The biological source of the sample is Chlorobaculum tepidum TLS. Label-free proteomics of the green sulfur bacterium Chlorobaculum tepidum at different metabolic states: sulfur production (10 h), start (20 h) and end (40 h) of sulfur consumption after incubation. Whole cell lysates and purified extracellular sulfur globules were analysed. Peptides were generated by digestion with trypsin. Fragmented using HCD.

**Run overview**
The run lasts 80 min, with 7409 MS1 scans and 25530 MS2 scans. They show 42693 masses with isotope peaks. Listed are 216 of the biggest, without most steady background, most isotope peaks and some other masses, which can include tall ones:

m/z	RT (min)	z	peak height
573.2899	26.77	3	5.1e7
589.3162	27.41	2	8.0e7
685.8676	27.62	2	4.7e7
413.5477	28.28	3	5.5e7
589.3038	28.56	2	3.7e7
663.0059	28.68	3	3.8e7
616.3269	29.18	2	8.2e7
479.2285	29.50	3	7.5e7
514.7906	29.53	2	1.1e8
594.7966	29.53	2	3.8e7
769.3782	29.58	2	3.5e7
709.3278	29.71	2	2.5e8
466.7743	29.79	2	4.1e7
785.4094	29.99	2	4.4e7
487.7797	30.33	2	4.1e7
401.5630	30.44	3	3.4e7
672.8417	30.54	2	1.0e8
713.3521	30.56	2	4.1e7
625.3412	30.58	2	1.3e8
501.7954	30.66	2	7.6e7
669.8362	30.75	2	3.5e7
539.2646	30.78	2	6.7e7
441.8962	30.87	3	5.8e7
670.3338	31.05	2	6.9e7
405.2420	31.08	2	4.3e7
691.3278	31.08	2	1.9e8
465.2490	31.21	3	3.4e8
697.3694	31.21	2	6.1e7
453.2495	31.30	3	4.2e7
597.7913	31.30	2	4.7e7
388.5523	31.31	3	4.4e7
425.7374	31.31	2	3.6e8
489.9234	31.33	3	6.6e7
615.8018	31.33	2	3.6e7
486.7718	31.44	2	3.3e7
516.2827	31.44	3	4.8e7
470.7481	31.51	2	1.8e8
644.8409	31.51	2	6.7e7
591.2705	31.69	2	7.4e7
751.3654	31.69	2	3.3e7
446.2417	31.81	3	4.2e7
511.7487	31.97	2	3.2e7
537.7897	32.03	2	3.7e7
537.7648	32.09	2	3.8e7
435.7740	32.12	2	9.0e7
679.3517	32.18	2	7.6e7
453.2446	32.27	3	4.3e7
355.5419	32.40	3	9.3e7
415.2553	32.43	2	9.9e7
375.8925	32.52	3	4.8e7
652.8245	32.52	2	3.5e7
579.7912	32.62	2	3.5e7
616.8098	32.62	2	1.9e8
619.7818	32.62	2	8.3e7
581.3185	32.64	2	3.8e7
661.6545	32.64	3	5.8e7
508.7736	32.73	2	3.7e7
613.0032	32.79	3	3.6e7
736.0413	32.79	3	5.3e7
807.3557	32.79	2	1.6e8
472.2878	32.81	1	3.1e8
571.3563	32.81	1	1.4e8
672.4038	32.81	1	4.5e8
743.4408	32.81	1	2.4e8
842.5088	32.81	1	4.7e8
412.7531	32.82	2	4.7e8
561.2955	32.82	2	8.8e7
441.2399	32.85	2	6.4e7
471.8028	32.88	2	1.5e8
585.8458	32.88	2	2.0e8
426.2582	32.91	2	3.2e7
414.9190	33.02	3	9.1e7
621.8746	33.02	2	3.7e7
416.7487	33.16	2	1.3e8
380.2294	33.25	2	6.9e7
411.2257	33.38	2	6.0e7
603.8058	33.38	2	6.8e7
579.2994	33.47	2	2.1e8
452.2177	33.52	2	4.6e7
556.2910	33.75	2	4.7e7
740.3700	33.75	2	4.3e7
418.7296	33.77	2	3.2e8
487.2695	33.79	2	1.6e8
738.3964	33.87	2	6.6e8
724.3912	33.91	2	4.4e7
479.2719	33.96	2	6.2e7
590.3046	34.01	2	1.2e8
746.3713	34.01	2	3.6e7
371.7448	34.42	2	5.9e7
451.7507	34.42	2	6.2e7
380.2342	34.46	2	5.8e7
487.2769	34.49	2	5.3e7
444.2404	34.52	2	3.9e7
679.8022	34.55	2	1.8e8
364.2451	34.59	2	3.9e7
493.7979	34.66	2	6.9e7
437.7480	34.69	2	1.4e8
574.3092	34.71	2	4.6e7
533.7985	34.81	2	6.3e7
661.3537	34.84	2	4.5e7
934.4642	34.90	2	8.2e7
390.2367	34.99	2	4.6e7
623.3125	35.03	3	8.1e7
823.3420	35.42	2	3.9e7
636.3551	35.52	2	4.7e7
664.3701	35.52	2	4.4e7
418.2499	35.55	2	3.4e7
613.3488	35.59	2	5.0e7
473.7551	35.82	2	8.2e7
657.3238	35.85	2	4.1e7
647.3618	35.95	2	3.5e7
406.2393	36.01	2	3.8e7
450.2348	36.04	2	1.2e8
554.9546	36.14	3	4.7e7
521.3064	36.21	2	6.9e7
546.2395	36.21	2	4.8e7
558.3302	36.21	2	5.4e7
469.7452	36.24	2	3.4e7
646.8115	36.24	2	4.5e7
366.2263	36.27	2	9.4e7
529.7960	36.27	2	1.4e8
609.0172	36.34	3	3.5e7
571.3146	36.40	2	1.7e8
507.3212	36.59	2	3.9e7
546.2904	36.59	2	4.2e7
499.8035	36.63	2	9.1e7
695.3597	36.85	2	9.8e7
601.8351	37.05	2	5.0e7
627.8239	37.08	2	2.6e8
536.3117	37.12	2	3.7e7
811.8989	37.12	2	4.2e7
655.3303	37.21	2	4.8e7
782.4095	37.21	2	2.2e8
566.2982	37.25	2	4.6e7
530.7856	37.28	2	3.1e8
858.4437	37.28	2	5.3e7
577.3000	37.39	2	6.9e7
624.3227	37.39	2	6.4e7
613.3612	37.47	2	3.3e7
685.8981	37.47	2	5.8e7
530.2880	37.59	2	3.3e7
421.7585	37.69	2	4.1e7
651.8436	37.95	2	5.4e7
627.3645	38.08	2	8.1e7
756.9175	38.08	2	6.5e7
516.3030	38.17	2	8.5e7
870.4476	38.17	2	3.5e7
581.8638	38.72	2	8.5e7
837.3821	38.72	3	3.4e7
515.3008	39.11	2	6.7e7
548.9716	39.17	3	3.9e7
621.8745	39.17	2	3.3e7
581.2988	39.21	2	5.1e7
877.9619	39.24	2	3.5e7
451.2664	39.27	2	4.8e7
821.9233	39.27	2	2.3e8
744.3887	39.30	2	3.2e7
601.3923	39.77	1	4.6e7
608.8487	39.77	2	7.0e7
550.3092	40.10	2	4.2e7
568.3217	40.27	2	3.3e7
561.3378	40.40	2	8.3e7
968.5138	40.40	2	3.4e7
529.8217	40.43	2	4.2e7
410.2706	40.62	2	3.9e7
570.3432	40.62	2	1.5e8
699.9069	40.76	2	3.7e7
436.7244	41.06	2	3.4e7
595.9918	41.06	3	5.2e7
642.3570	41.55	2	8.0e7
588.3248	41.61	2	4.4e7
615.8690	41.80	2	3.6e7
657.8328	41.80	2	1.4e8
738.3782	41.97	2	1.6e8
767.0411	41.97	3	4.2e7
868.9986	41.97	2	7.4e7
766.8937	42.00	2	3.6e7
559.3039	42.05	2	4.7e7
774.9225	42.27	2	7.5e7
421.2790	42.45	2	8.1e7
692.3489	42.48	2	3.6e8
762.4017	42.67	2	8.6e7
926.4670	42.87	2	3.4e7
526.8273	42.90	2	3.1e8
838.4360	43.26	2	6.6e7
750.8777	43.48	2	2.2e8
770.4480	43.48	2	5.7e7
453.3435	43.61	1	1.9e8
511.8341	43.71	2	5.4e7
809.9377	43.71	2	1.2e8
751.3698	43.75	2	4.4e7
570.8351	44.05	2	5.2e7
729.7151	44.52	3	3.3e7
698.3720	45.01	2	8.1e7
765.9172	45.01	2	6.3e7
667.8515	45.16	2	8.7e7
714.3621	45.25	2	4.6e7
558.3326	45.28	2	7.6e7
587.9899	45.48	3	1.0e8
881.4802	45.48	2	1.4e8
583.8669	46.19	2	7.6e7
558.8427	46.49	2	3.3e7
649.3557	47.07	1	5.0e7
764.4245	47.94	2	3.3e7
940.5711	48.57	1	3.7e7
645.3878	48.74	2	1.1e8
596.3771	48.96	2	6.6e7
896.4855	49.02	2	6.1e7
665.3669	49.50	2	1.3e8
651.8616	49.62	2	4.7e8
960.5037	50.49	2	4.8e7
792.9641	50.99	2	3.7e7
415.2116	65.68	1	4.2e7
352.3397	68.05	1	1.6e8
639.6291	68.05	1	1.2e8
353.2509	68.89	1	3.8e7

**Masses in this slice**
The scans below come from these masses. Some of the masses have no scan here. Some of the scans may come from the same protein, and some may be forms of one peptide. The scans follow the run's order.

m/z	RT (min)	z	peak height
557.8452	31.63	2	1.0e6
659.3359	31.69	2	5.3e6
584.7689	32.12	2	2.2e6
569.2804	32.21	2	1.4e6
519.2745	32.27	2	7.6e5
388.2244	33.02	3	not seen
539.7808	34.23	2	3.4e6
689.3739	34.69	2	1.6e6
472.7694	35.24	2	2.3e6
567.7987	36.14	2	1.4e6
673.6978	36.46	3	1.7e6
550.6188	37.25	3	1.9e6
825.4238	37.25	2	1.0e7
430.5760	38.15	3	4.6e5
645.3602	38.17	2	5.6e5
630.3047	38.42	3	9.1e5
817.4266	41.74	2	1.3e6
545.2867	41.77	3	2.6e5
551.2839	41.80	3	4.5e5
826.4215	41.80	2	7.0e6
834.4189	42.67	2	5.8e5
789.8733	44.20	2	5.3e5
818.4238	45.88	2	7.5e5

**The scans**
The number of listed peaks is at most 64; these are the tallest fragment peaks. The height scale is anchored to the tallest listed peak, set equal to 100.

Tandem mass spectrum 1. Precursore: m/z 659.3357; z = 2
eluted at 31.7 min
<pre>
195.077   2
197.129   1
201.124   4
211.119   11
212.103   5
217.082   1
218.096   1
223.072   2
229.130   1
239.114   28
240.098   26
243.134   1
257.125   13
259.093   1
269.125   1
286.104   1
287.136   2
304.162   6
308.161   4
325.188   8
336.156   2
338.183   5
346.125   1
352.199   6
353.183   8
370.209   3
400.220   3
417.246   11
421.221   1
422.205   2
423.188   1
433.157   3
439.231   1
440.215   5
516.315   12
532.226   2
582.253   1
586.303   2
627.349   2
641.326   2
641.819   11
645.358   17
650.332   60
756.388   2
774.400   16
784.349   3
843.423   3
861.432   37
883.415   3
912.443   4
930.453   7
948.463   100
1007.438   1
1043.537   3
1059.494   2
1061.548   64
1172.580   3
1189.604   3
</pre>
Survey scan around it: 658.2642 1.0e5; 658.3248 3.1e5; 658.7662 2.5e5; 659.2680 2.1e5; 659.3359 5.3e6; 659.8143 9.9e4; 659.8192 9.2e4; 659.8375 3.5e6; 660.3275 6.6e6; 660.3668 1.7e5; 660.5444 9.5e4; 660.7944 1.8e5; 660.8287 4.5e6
Identified fragments: 304.162 [y2] | 417.246 [y3] | 516.315 [y4] | 645.358 [y5] | 774.400 [y6] | 861.432 [y7] | 948.463 [y8] | 1061.548 [y9] | 1189.604 [y10] | 257.125 [b2] | 370.209 [b3] | 287.136 [y2-NH3] | 400.220 [y3-NH3] | 627.349 [y5-H2O] | 756.388 [y6-H2O] | 843.423 [y7-H2O] | 930.453 [y8-H2O] | 1043.537 [y9-H2O] | 1172.580 [y10-NH3] | 586.303 [y10-H2O++] | 239.114 [b2-H2O] | 240.098 [b2-NH3] | 352.199 [b3-H2O] | 353.183 [b3-NH3] | 439.231 [b4-H2O] | 440.215 [b4-NH3] | 784.349 [b7-H2O] | 883.415 [b8-H2O] | 229.130 [a2] | 650.332 [precursor-H2O++] | 201.124 [int IS] | 217.082 [int SE] | 243.134 [int LE] | 259.093 [int EE] | 346.125 [int SEE] | 433.157 [int SSEE]
Best hit: QQISSEEVLER
Est. probability: 0.99

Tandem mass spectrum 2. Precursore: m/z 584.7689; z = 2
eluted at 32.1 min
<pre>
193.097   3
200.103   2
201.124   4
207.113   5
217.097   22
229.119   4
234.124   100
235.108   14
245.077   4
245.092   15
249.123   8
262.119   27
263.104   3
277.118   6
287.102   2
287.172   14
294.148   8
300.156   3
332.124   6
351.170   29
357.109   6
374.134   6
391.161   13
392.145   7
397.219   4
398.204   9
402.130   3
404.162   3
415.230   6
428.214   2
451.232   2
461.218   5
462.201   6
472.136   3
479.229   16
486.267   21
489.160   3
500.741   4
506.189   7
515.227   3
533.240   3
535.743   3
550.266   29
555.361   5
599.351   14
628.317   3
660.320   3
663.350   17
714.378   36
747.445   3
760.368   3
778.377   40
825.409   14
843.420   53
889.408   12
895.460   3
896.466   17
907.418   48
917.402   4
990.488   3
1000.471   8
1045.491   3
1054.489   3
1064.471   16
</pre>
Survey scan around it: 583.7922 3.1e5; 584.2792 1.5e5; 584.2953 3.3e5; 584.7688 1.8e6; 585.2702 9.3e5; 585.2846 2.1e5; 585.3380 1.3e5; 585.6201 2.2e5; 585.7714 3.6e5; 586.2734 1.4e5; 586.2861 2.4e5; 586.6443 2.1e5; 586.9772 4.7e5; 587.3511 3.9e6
Identified fragments: 294.148 [y2] | 351.170 [y3] | 479.229 [y4] | 550.266 [y5] | 663.350 [y6] | 778.377 [y7] | 907.418 [y8] | 1054.489 [y9] | 262.119 [b2] | 391.161 [b3] | 506.189 [b4] | 277.118 [y2-NH3] | 287.172 [y3-CH4SO] | 415.230 [y4-CH4SO] | 461.218 [y4-H2O] | 462.201 [y4-NH3] | 486.267 [y5-CH4SO] | 533.240 [y5-NH3] | 599.351 [y6-CH4SO] | 714.378 [y7-CH4SO] | 760.368 [y7-H2O] | 843.420 [y8-CH4SO] | 889.408 [y8-H2O] | 990.488 [y9-CH4SO] | 245.092 [b2-NH3] | 374.134 [b3-NH3] | 489.160 [b4-NH3] | 234.124 [a2] | 200.103 [int AQ] | 201.124 [int DL-CO] | 229.119 [int DL] | 245.077 [int ED] | 300.156 [int DLA] | 392.145 [int FED] | 404.162 [int AQGM(ox)] | 428.214 [int DLAQ]
Best hit: NFEDLAQGM(ox)K
Est. probability: 0.99

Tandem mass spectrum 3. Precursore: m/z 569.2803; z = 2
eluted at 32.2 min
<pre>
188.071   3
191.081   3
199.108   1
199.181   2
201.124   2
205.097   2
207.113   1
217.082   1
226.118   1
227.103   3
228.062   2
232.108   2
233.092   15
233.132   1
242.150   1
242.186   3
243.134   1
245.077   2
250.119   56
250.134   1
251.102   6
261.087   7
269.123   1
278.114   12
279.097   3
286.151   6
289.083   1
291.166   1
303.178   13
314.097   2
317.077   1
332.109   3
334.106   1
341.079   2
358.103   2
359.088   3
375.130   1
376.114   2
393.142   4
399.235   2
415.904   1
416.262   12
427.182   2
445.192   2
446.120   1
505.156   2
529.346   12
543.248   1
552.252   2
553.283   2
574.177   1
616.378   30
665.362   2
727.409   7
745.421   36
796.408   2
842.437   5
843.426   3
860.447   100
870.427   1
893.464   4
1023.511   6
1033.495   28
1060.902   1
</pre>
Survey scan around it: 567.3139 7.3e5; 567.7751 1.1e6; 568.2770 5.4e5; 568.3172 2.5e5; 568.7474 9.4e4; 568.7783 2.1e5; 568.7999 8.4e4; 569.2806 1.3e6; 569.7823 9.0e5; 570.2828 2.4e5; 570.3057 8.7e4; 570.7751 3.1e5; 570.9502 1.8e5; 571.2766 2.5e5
Identified fragments: 303.178 [y2] | 416.262 [y3] | 529.346 [y4] | 616.378 [y5] | 745.421 [y6] | 860.447 [y7] | 1023.511 [y8] | 278.114 [b2] | 393.142 [b3] | 286.151 [y2-NH3] | 399.235 [y3-NH3] | 727.409 [y6-H2O] | 842.437 [y7-H2O] | 843.426 [y7-NH3] | 261.087 [b2-NH3] | 375.130 [b3-H2O] | 376.114 [b3-NH3] | 505.156 [b4-NH3] | 250.119 [a2] | 201.124 [int SL] | 217.082 [int ES] | 242.150 [int IQ] | 245.077 [int DE] | 251.102 [int YD-CO] | 279.097 [int YD] | 314.097 [int DES-H2O] | 332.109 [int DES] | 445.192 [int DESL]
Best hit: NYDESLIQR
Est. probability: 0.99

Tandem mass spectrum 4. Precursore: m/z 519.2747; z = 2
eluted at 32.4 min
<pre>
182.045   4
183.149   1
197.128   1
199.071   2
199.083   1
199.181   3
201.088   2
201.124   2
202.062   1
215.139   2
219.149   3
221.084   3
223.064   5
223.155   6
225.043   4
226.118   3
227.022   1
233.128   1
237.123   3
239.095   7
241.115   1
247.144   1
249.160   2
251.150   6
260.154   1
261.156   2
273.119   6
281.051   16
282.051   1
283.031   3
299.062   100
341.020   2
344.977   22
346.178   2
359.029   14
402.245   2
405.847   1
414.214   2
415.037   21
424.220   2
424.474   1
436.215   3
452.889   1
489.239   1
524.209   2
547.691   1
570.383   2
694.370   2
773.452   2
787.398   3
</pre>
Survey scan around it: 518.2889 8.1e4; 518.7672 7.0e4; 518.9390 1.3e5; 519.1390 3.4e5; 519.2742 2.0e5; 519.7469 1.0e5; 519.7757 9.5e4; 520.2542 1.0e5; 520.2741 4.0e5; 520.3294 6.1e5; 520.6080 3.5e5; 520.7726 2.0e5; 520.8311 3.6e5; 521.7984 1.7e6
Identified fragments: 261.156 [y2] | 424.220 [y3] | 787.398 [y6] | 251.150 [b2] | 414.214 [b3] | 223.155 [a2]
Best hit: HLYSIYNK
Est. probability: 0.90

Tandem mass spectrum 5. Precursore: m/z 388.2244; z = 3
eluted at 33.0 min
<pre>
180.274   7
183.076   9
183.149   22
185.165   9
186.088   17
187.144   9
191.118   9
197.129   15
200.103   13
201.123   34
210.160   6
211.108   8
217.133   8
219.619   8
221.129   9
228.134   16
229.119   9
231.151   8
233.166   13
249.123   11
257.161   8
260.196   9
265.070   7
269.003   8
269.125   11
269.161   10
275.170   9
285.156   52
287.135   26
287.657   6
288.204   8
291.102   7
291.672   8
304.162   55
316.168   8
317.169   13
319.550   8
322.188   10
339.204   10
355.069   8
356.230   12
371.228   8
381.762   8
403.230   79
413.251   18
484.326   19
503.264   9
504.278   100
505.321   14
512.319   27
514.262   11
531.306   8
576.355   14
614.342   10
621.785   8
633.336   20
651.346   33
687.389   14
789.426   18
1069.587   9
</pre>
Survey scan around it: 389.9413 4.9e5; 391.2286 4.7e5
Identified fragments: 304.162 [y2] | 403.230 [y3] | 504.278 [y4] | 651.346 [y5] | 356.230 [b3] | 413.251 [b4] | 512.319 [b5] | 287.135 [y2-NH3] | 633.336 [y5-H2O] | 317.169 [y5-H2O++] | 789.426 [y7-H2O] | 210.160 [b2-H2O] | 339.204 [b3-NH3] | 484.326 [a5] | 186.088 [int QG] | 201.123 [int TV] | 211.108 [int VE-H2O] | 221.129 [int FT-CO] | 228.134 [int VQ] | 229.119 [int VE] | 249.123 [int FT] | 285.156 [int VQG]
Best hit: KVQGVFTVER
Est. probability: 0.99

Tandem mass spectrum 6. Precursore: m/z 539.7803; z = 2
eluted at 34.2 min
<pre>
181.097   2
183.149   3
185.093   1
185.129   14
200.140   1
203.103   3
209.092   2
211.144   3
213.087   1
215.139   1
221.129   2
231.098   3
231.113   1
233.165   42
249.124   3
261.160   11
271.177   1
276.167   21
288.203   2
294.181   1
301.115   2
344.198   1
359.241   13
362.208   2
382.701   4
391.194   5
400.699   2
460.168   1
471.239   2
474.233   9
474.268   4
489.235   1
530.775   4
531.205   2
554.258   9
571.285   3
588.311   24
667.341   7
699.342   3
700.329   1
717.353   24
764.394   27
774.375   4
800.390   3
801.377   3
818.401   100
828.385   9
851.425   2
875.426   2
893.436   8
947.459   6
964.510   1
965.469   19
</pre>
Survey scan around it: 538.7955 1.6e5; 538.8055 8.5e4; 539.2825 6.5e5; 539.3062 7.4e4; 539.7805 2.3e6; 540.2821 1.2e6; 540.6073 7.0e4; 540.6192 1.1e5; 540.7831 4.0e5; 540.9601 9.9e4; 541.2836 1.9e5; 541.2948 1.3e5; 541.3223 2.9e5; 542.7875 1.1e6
Identified fragments: 288.203 [y2] | 359.241 [y3] | 474.268 [y4] | 588.311 [y5] | 717.353 [y6] | 818.401 [y7] | 965.469 [y8] | 261.160 [b2] | 362.208 [b3] | 271.177 [y2-NH3] | 571.285 [y5-NH3] | 699.342 [y6-H2O] | 700.329 [y6-NH3] | 800.390 [y7-H2O] | 801.377 [y7-NH3] | 400.699 [y7-H2O++] | 947.459 [y8-H2O] | 474.233 [y8-H2O++] | 344.198 [b3-H2O] | 233.165 [a2] | 530.775 [precursor-H2O++] | 185.129 [int AI] | 203.103 [int TE-CO] | 213.087 [int TE-H2O] | 221.129 [int FT-CO] | 231.098 [int TE] | 231.113 [int FT-H2O] | 249.124 [int FT] | 301.115 [int NDA] | 460.168 [int TEND]
Best hit: LFTENDAIR
Est. probability: 0.99

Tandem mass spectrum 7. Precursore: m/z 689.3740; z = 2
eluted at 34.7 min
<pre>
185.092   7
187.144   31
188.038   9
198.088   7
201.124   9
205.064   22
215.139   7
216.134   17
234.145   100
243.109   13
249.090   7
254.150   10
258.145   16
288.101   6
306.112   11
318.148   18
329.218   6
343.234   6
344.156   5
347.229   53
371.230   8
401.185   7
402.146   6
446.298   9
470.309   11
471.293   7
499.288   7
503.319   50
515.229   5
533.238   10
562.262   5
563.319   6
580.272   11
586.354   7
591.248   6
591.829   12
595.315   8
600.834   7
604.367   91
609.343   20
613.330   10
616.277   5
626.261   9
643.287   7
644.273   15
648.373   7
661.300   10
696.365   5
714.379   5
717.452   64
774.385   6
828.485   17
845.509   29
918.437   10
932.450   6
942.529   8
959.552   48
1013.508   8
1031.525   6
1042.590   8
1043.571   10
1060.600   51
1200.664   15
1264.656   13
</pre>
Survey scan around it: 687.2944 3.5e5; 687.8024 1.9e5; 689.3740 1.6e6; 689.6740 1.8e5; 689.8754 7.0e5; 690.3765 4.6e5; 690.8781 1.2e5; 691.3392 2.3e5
Identified fragments: 234.145 [y2] | 347.229 [y3] | 446.298 [y4] | 503.319 [y5] | 604.367 [y6] | 717.452 [y7] | 845.509 [y8] | 959.552 [y9] | 1060.600 [y10] | 1264.656 [y12] | 318.148 [b3] | 533.238 [b5] | 661.300 [b6] | 774.385 [b7] | 932.450 [b9] | 1031.525 [b10] | 216.134 [y2-H2O] | 329.218 [y3-H2O] | 586.354 [y6-H2O] | 828.485 [y8-NH3] | 942.529 [y9-NH3] | 1042.590 [y10-H2O] | 1043.571 [y10-NH3] | 595.315 [y11-H2O++] | 1200.664 [y12-CH4SO] | 254.150 [b3-CH4SO] | 401.185 [b4-H2O] | 515.229 [b5-H2O] | 643.287 [b6-H2O] | 644.273 [b6-NH3] | 1013.508 [b10-H2O] | 187.144 [int IT-CO] | 201.124 [int IS] | 205.064 [int GM(ox)] | 215.139 [int IT] | 243.109 [int NQ] | 249.090 [int M(ox)T] | 258.145 [int TGV] | 288.101 [int GM(ox)T-H2O] | 306.112 [int GM(ox)T] | 344.156 [int TNQ] | 371.230 [int ITGV]
Best hit: IGM(ox)TNQITGVISK
Est. probability: 0.99

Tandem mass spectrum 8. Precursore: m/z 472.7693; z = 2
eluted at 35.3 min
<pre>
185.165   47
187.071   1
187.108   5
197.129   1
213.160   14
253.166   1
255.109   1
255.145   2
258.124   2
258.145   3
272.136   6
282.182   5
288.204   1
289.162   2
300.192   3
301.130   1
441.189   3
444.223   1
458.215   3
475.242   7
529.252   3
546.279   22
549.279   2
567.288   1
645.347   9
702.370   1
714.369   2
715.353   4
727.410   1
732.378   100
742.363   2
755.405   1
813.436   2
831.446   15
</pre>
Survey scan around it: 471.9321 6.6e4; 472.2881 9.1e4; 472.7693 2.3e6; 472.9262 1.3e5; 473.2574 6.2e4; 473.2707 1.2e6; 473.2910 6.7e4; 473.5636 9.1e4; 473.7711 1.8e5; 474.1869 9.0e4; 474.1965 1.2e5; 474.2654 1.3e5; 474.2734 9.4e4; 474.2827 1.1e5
Identified fragments: 289.162 [y2] | 475.242 [y3] | 546.279 [y4] | 645.347 [y5] | 732.378 [y6] | 831.446 [y7] | 213.160 [b2] | 300.192 [b3] | 272.136 [y2-NH3] | 458.215 [y3-NH3] | 529.252 [y4-NH3] | 714.369 [y6-H2O] | 715.353 [y6-NH3] | 813.436 [y7-H2O] | 282.182 [b3-H2O] | 185.165 [a2] | 187.108 [int VS] | 258.124 [int AW] | 258.145 [int SVA] | 301.130 [int WN] | 444.223 [int SVAW]
Best hit: IVSVAWNR
Est. probability: 0.99

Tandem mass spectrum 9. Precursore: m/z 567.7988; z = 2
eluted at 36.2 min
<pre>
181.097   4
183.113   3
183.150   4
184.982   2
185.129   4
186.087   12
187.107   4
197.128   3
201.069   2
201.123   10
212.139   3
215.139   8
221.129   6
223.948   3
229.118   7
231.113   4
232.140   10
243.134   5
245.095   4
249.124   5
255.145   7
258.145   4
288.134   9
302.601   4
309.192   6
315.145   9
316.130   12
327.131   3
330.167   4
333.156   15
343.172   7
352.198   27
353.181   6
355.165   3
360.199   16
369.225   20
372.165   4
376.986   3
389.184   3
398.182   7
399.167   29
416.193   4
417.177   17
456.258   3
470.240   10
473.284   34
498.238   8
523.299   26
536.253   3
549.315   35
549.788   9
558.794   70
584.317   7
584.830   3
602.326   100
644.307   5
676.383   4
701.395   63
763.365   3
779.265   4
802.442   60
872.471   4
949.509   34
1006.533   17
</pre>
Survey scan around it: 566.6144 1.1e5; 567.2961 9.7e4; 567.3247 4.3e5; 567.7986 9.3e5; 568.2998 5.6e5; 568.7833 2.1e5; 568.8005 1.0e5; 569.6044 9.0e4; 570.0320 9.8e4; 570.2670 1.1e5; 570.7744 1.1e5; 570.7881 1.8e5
Identified fragments: 232.140 [y2] | 360.199 [y3] | 473.284 [y4] | 602.326 [y5] | 701.395 [y6] | 802.442 [y7] | 949.509 [y8] | 1006.533 [y9] | 186.087 [b2] | 333.156 [b3] | 343.172 [y3-NH3] | 456.258 [y4-NH3] | 584.317 [y5-H2O] | 315.145 [b3-H2O] | 316.130 [b3-NH3] | 416.193 [b4-H2O] | 417.177 [b4-NH3] | 644.307 [b6-H2O] | 558.794 [precursor-H2O++] | 183.113 [int TV-H2O] | 201.123 [int TV] | 215.139 [int EL-CO] | 221.129 [int FT-CO] | 229.118 [int VE] | 231.113 [int FT-H2O] | 243.134 [int EL] | 249.124 [int FT] | 330.167 [int TVE]
Best hit: QGFTVELQGR
Est. probability: 0.99

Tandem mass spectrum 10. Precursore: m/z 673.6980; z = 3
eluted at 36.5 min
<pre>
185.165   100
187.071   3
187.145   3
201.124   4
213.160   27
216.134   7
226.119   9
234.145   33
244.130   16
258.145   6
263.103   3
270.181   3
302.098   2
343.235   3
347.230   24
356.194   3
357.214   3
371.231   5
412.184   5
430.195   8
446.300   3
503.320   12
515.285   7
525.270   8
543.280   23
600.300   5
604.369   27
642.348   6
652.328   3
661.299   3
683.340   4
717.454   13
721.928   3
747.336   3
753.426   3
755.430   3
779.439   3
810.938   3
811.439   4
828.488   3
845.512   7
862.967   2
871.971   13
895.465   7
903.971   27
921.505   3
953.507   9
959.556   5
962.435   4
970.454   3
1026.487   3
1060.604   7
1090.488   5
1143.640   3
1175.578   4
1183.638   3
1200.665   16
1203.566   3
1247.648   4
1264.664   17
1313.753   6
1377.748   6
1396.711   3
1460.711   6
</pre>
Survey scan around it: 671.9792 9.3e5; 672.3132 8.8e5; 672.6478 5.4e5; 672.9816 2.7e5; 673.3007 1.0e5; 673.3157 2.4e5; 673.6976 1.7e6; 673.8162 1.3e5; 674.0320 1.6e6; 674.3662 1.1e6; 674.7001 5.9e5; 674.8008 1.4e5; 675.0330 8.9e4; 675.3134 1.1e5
Against scan 7, this peptide measures about 641.34 Da heavier. Shared peaks include scan 7's y4, y5, y6, y7, y8, y9, y10 and y12.
Identified fragments: 234.145 [y2] | 347.230 [y3] | 446.300 [y4] | 503.320 [y5] | 604.369 [y6] | 717.454 [y7] | 845.512 [y8] | 959.556 [y9] | 1060.604 [y10] | 1264.664 [y12] | 1377.748 [y13] | 753.426 [y14++] | 810.938 [y15++] | 903.971 [y17++] | 953.507 [y18++] | 213.160 [b2] | 270.181 [b3] | 642.348 [b6] | 755.430 [b7] | 216.134 [y2-H2O] | 828.488 [y8-NH3] | 1143.640 [y11-CH4SO] | 1200.665 [y12-CH4SO] | 1313.753 [y13-CH4SO] | 871.971 [y17-CH4SO++] | 895.465 [y17-NH3++] | 921.505 [y18-CH4SO++] | 185.165 [a2] | 187.071 [int GE] | 201.124 [int IS] | 244.130 [int DK] | 258.145 [int TGV] | 302.098 [int GED] | 356.194 [int NQI] | 357.214 [int DKI] | 371.231 [int ITGV] | 430.195 [int GEDK] | 811.439 [y15++ iso1]
Best hit: IVGEDKIGM(ox)TNQITGVISK
Est. probability: 0.99

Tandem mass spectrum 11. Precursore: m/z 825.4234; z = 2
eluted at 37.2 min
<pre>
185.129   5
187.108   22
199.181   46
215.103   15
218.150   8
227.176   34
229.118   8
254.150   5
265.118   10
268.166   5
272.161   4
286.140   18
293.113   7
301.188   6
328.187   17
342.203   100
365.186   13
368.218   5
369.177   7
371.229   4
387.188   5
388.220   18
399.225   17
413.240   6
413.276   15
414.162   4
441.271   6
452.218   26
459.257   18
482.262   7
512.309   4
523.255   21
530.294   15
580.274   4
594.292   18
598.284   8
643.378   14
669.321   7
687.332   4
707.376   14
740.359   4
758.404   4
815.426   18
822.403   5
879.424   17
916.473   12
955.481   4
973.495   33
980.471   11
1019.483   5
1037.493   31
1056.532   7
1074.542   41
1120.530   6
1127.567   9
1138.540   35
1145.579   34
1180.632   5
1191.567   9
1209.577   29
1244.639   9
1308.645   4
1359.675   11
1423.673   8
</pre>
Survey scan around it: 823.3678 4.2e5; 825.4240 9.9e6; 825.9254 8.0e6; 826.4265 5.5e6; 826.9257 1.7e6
Identified fragments: 218.150 [y2] | 365.186 [y3] | 452.218 [y4] | 523.255 [y5] | 594.292 [y6] | 707.376 [y7] | 822.403 [y8] | 879.424 [y9] | 980.471 [y10] | 1037.493 [y11] | 1138.540 [y12] | 1209.577 [y13] | 1308.645 [y14] | 1423.673 [y15] | 227.176 [b2] | 342.203 [b3] | 441.271 [b4] | 512.309 [b5] | 301.188 [y3-CH4SO] | 388.220 [y4-CH4SO] | 459.257 [y5-CH4SO] | 530.294 [y6-CH4SO] | 643.378 [y7-CH4SO] | 758.404 [y8-CH4SO] | 815.426 [y9-CH4SO] | 916.473 [y10-CH4SO] | 973.495 [y11-CH4SO] | 1019.483 [y11-H2O] | 1074.542 [y12-CH4SO] | 1120.530 [y12-H2O] | 1145.579 [y13-CH4SO] | 1191.567 [y13-H2O] | 1359.675 [y15-CH4SO] | 1180.632 [b13-H2O] | 199.181 [a2] | 413.276 [a4] | 185.129 [int LA] | 187.108 [int DV-CO] | 215.103 [int DV] | 229.118 [int LD] | 254.150 [int VAT-H2O] | 272.161 [int VAT] | 286.140 [int DVA] | 328.187 [int LDV] | 387.188 [int DVAT] | 399.225 [int LDVA]
Best hit: ILDVATGTGDLAASM(ox)AK
Est. probability: 0.99

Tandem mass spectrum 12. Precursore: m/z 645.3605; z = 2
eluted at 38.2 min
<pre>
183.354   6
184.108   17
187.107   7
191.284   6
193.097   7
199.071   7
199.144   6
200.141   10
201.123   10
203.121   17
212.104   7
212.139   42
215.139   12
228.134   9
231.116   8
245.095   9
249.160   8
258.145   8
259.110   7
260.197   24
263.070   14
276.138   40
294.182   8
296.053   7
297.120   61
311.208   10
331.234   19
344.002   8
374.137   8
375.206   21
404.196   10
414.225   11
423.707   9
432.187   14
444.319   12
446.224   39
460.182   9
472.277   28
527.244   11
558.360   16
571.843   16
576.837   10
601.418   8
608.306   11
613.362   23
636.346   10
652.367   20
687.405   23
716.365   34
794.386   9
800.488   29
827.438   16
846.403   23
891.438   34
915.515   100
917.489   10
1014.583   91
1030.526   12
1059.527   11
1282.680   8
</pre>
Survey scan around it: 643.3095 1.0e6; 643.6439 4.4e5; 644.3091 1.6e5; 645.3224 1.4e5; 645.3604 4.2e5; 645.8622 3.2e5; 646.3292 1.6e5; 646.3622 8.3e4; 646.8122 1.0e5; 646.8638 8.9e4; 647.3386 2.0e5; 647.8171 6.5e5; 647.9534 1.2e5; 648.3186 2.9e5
Identified fragments: 260.197 [y2] | 331.234 [y3] | 444.319 [y4] | 558.360 [y5] | 687.405 [y6] | 800.488 [y7] | 915.515 [y8] | 1014.583 [y9] | 571.843 [y10++] | 276.138 [b2] | 375.206 [b3] | 846.403 [b7] | 423.707 [b7++] | 1030.526 [b9] | 212.139 [b2-CH4SO] | 259.110 [b2-NH3] | 311.208 [b3-CH4SO] | 613.362 [precursor-CH4SO++] | 200.141 [int NL-CO] | 228.134 [int NL]
Best hit: M(ox)KVDLENLALK
Est. probability: 0.99

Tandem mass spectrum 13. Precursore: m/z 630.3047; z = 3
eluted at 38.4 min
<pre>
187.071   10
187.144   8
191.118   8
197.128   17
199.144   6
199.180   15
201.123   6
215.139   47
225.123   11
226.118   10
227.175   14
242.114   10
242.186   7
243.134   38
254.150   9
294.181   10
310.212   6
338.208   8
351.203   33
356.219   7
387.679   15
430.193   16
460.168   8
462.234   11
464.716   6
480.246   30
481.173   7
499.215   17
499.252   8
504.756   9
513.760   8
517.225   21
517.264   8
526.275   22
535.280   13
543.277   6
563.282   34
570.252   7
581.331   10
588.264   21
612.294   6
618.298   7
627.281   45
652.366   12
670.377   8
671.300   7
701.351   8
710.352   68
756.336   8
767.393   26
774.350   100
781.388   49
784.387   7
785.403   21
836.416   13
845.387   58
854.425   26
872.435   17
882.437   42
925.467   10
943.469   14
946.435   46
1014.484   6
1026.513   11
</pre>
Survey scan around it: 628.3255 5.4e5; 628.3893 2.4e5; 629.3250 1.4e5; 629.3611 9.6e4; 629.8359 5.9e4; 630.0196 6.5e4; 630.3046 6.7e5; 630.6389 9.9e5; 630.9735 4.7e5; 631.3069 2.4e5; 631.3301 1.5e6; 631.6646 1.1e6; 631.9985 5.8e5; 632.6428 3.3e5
Identified fragments: 294.181 [y2] | 351.203 [y3] | 480.246 [y4] | 627.281 [y5] | 774.350 [y6] | 387.679 [y6++] | 845.387 [y7] | 946.435 [y8] | 243.134 [b2] | 356.219 [b3] | 670.377 [b6] | 785.403 [b7] | 872.435 [b8] | 943.469 [b9] | 462.234 [y4-H2O] | 563.282 [y5-CH4SO] | 710.352 [y6-CH4SO] | 756.336 [y6-H2O] | 781.388 [y7-CH4SO] | 882.437 [y8-CH4SO] | 464.716 [y8-H2O++] | 225.123 [b2-H2O] | 338.208 [b3-H2O] | 581.331 [b5-H2O] | 652.366 [b6-H2O] | 767.393 [b7-H2O] | 854.425 [b8-H2O] | 925.467 [b9-H2O] | 1026.513 [b10-H2O] | 513.760 [b10-H2O++] | 215.139 [a2] | 187.071 [int DA] | 199.180 [int LI-CO] | 227.175 [int LI] | 242.186 [int IK] | 430.193 [int KDAD] | 481.173 [int FM(ox)EG]
Best hit: ELIKDADSATAFM(ox)EGFK
Est. probability: 0.99

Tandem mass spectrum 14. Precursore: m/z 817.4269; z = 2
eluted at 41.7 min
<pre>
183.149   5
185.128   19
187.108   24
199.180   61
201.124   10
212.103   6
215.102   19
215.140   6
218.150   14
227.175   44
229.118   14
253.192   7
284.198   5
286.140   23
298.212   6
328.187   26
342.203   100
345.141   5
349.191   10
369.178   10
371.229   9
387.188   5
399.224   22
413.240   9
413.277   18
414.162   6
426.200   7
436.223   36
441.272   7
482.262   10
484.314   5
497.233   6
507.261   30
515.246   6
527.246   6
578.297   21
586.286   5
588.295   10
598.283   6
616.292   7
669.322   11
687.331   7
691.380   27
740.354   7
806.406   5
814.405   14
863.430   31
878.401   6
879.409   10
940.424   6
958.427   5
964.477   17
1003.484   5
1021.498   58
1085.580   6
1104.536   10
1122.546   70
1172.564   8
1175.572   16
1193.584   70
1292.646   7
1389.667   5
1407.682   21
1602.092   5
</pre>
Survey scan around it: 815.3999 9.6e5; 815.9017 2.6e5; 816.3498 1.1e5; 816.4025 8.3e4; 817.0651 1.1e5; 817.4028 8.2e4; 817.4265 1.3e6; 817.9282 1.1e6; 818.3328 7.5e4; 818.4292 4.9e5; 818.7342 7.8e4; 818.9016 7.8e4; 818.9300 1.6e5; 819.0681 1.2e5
Against scan 11, this peptide measures about 15.99 Da lighter. Recurring here: scan 11's b2, b3, b4 and y2. Moved by the same mass: scan 11's y3 to 349.191, y4 to 436.223, y5 to 507.261, y6 to 578.297, y7 to 691.380.
Identified fragments: 218.150 [y2] | 349.191 [y3] | 436.223 [y4] | 507.261 [y5] | 578.297 [y6] | 691.380 [y7] | 806.406 [y8] | 863.430 [y9] | 964.477 [y10] | 1021.498 [y11] | 1122.546 [y12] | 1193.584 [y13] | 1292.646 [y14] | 1407.682 [y15] | 227.175 [b2] | 342.203 [b3] | 441.272 [b4] | 201.124 [y2-NH3] | 1003.484 [y11-H2O] | 1104.536 [y12-H2O] | 1175.572 [y13-H2O] | 588.295 [y13-H2O++] | 1389.667 [y15-H2O] | 199.180 [a2] | 413.277 [a4] | 185.128 [int LA] | 187.108 [int DV-CO] | 215.102 [int DV] | 229.118 [int LD] | 286.140 [int DVA] | 328.187 [int LDV] | 387.188 [int DVAT] | 399.224 [int LDVA]
Best hit: ILDVATGTGDLAASMAK
Est. probability: 0.99

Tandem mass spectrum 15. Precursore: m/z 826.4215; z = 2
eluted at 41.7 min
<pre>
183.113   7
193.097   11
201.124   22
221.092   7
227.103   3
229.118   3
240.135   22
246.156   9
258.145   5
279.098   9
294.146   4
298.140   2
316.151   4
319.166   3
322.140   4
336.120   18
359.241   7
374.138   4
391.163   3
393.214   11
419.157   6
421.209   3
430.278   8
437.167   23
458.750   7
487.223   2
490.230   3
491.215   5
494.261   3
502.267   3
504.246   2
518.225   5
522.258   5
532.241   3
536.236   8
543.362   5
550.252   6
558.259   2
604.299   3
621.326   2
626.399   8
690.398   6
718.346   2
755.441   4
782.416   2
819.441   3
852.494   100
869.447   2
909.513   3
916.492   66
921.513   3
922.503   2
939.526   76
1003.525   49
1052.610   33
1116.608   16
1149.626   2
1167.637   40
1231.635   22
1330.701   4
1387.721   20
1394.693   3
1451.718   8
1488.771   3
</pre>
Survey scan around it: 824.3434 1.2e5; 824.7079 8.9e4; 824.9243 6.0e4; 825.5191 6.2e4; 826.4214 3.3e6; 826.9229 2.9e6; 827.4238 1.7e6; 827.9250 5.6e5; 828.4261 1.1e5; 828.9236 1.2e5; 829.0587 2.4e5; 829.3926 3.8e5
Identified fragments: 246.156 [y2] | 359.241 [y3] | 430.278 [y4] | 543.362 [y5] | 690.398 [y6] | 819.441 [y7] | 916.492 [y8] | 458.750 [y8++] | 1003.525 [y9] | 502.267 [y9++] | 1116.608 [y10] | 1231.635 [y11] | 1394.693 [y12] | 1451.718 [y13] | 201.124 [b2] | 258.145 [b3] | 421.209 [b4] | 536.236 [b5] | 626.399 [y6-CH4SO] | 755.441 [y7-CH4SO] | 852.494 [y8-CH4SO] | 939.526 [y9-CH4SO] | 1052.610 [y10-CH4SO] | 1167.637 [y11-CH4SO] | 1330.701 [y12-CH4SO] | 1387.721 [y13-CH4SO] | 1488.771 [y14-CH4SO] | 183.113 [b2-H2O] | 240.135 [b3-H2O] | 518.225 [b5-H2O] | 718.346 [b7-H2O] | 393.214 [a4] | 298.140 [int DLS-H2O] | 316.151 [int DLS] | 322.140 [int TGY] | 336.120 [int GYD] | 374.138 [int PEM(ox)] | 437.167 [int TGYD] | 487.223 [int PEM(ox)L] | 558.259 [int PEM(ox)LA]
Best hit: VTGYDLSPEM(ox)LAIAR
Est. probability: 0.99

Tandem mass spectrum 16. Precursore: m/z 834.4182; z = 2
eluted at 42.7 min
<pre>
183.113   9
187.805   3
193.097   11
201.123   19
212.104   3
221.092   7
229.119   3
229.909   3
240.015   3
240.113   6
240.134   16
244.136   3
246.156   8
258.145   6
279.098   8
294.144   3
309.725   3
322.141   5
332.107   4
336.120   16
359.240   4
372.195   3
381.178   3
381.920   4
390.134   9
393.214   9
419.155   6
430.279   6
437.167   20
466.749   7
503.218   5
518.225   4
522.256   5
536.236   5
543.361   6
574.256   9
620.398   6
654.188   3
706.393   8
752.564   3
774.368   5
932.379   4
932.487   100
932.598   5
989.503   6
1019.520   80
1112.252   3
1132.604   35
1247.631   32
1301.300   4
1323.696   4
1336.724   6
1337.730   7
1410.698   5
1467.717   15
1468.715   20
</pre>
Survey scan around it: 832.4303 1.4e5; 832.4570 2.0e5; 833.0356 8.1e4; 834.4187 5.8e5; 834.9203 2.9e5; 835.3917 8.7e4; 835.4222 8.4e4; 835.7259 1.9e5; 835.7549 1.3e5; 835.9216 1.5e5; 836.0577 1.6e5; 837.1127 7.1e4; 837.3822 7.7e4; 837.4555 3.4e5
Compared with scan 15, the neutral mass is about 15.99 Da heavier. The peaks in common include scan 15's b2, b3, b5, y2, y3, y4 and y5. Moved by the same mass, divided by the ion's charge: that scan's y6 to 706.393, y8 to 932.487, y8++ to 466.749, y9 to 1019.520, y10 to 1132.604.
Identified fragments: 246.156 [y2] | 359.240 [y3] | 430.279 [y4] | 543.361 [y5] | 706.393 [y6] | 932.487 [y8] | 466.749 [y8++] | 1019.520 [y9] | 1132.604 [y10] | 1247.631 [y11] | 1410.698 [y12] | 1467.717 [y13] | 201.123 [b2] | 258.145 [b3] | 536.236 [b5] | 183.113 [b2-H2O] | 240.134 [b3-H2O] | 518.225 [b5-H2O] | 193.097 [int GY-CO] | 221.092 [int GY] | 229.119 [int DL] | 279.098 [int YD] | 322.141 [int TGY] | 336.120 [int GYD] | 390.134 [int PEM(diox)] | 437.167 [int TGYD] | 503.218 [int PEM(diox)L] | 574.256 [int PEM(diox)LA] | 1468.715 [y13 iso1]
Best hit: VTGYDLSPEM(diox)LAIAR
Est. probability: 0.90

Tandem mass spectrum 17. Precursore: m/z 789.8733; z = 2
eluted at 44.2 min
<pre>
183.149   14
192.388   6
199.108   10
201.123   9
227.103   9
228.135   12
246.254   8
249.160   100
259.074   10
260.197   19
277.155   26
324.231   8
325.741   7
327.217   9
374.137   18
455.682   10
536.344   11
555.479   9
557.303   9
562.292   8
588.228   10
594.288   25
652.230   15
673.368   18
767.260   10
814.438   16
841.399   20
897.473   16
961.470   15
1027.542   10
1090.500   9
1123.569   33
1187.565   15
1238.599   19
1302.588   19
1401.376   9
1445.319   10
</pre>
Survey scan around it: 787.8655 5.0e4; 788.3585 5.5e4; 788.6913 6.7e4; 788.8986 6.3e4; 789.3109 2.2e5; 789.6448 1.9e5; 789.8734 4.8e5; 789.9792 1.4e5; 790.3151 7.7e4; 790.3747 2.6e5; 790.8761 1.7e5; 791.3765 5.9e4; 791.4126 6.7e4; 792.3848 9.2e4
Identified fragments: 260.197 [y2] | 536.344 [y4] | 814.438 [y6] | 961.470 [y7] | 1187.565 [y9] | 594.288 [y9++] | 1302.588 [y10] | 277.155 [b2] | 897.473 [y7-CH4SO] | 1123.569 [y9-CH4SO] | 1238.599 [y10-CH4SO] | 249.160 [a2] | 199.108 [int PE-CO] | 227.103 [int PE] | 374.137 [int PEM(ox)] | 652.230 [int PEM(ox)YD]
Best hit: YIDPEM(ox)YDYLLK
Est. probability: 0.99

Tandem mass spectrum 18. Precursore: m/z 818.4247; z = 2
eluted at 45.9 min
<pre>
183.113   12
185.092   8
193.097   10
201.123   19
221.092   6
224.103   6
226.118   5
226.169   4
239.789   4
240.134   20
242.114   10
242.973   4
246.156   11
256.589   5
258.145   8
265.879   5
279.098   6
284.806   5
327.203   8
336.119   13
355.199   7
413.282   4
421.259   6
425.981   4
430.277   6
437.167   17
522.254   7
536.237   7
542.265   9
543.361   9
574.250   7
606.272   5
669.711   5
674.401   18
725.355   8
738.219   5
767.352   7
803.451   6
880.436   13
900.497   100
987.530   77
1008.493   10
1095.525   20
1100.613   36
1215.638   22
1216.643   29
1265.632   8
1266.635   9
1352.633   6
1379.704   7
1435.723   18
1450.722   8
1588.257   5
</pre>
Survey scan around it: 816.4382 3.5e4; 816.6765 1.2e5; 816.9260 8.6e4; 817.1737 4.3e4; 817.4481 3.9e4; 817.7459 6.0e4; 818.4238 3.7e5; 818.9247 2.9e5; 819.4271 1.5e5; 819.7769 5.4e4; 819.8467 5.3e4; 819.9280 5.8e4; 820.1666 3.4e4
Relative to scan 15, this peptide measures about 15.99 Da lighter. Recurring here: scan 15's b2, b3, b5, y2, y4 and y5. Moved by the same mass: scan 15's y6 to 674.401, y7 to 803.451, y8 to 900.497, y9 to 987.530, y10 to 1100.613.
Identified fragments: 246.156 [y2] | 430.277 [y4] | 543.361 [y5] | 674.401 [y6] | 803.451 [y7] | 900.497 [y8] | 987.530 [y9] | 1100.613 [y10] | 1215.638 [y11] | 1435.723 [y13] | 201.123 [b2] | 258.145 [b3] | 536.237 [b5] | 183.113 [b2-H2O] | 240.134 [b3-H2O] | 185.092 [int SP] | 193.097 [int GY-CO] | 221.092 [int GY] | 279.098 [int YD] | 336.119 [int GYD] | 437.167 [int TGYD] | 542.265 [int PEMLA] | 1216.643 [y11 iso1]
Best hit: VTGYDLSPEMLAIAR
Est. probability: 0.99

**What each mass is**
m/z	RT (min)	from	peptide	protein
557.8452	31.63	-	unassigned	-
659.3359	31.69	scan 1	QQISSEEVLER	relA
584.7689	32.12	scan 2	NFEDLAQGM(ox)K	menG
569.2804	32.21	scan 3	NYDESLIQR	relA
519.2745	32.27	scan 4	HLYSIYNK	relA
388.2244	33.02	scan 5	KVQGVFTVER	relA
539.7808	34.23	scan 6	LFTENDAIR	relA
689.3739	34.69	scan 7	IGM(ox)TNQITGVISK	relA
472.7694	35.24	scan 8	IVSVAWNR	relA
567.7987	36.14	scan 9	QGFTVELQGR	relA
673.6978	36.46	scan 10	IVGEDKIGM(ox)TNQITGVISK	relA
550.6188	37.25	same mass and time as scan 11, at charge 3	ILDVATGTGDLAASM(ox)AK	menG
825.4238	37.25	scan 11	ILDVATGTGDLAASM(ox)AK	menG
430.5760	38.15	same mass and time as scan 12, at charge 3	M(ox)KVDLENLALK	relA
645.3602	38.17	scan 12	M(ox)KVDLENLALK	relA
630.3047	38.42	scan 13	ELIKDADSATAFM(ox)EGFK	relA
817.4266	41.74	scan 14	ILDVATGTGDLAASMAK	menG
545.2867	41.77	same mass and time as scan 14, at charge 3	ILDVATGTGDLAASMAK	menG
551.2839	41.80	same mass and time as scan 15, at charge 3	VTGYDLSPEM(ox)LAIAR	menG
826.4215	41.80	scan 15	VTGYDLSPEM(ox)LAIAR	menG
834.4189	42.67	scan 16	VTGYDLSPEM(diox)LAIAR	menG
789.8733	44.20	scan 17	YIDPEM(ox)YDYLLK	relA
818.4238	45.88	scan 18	VTGYDLSPEMLAIAR	menG

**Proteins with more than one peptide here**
- Scans 1, 3, 4, 5, 6, 7, 8, 9, 10, 12, 13 and 17: 12 peptides of GTP pyrophosphokinase (relA, Q8KC80). These scans cover residues 26-34, 187-209, 236-245, 248-255, 372-388, 507-515, 535-545, 642-649, 661-679 and 719-728 of its 731 residues.
- Scans 2, 11, 14, 15, 16 and 18: 3 peptides of Demethylmenaquinone methyltransferase (menG, Q8KF69). These scans cover residues 67-83, 89-103 and 137-146 of its 242 residues.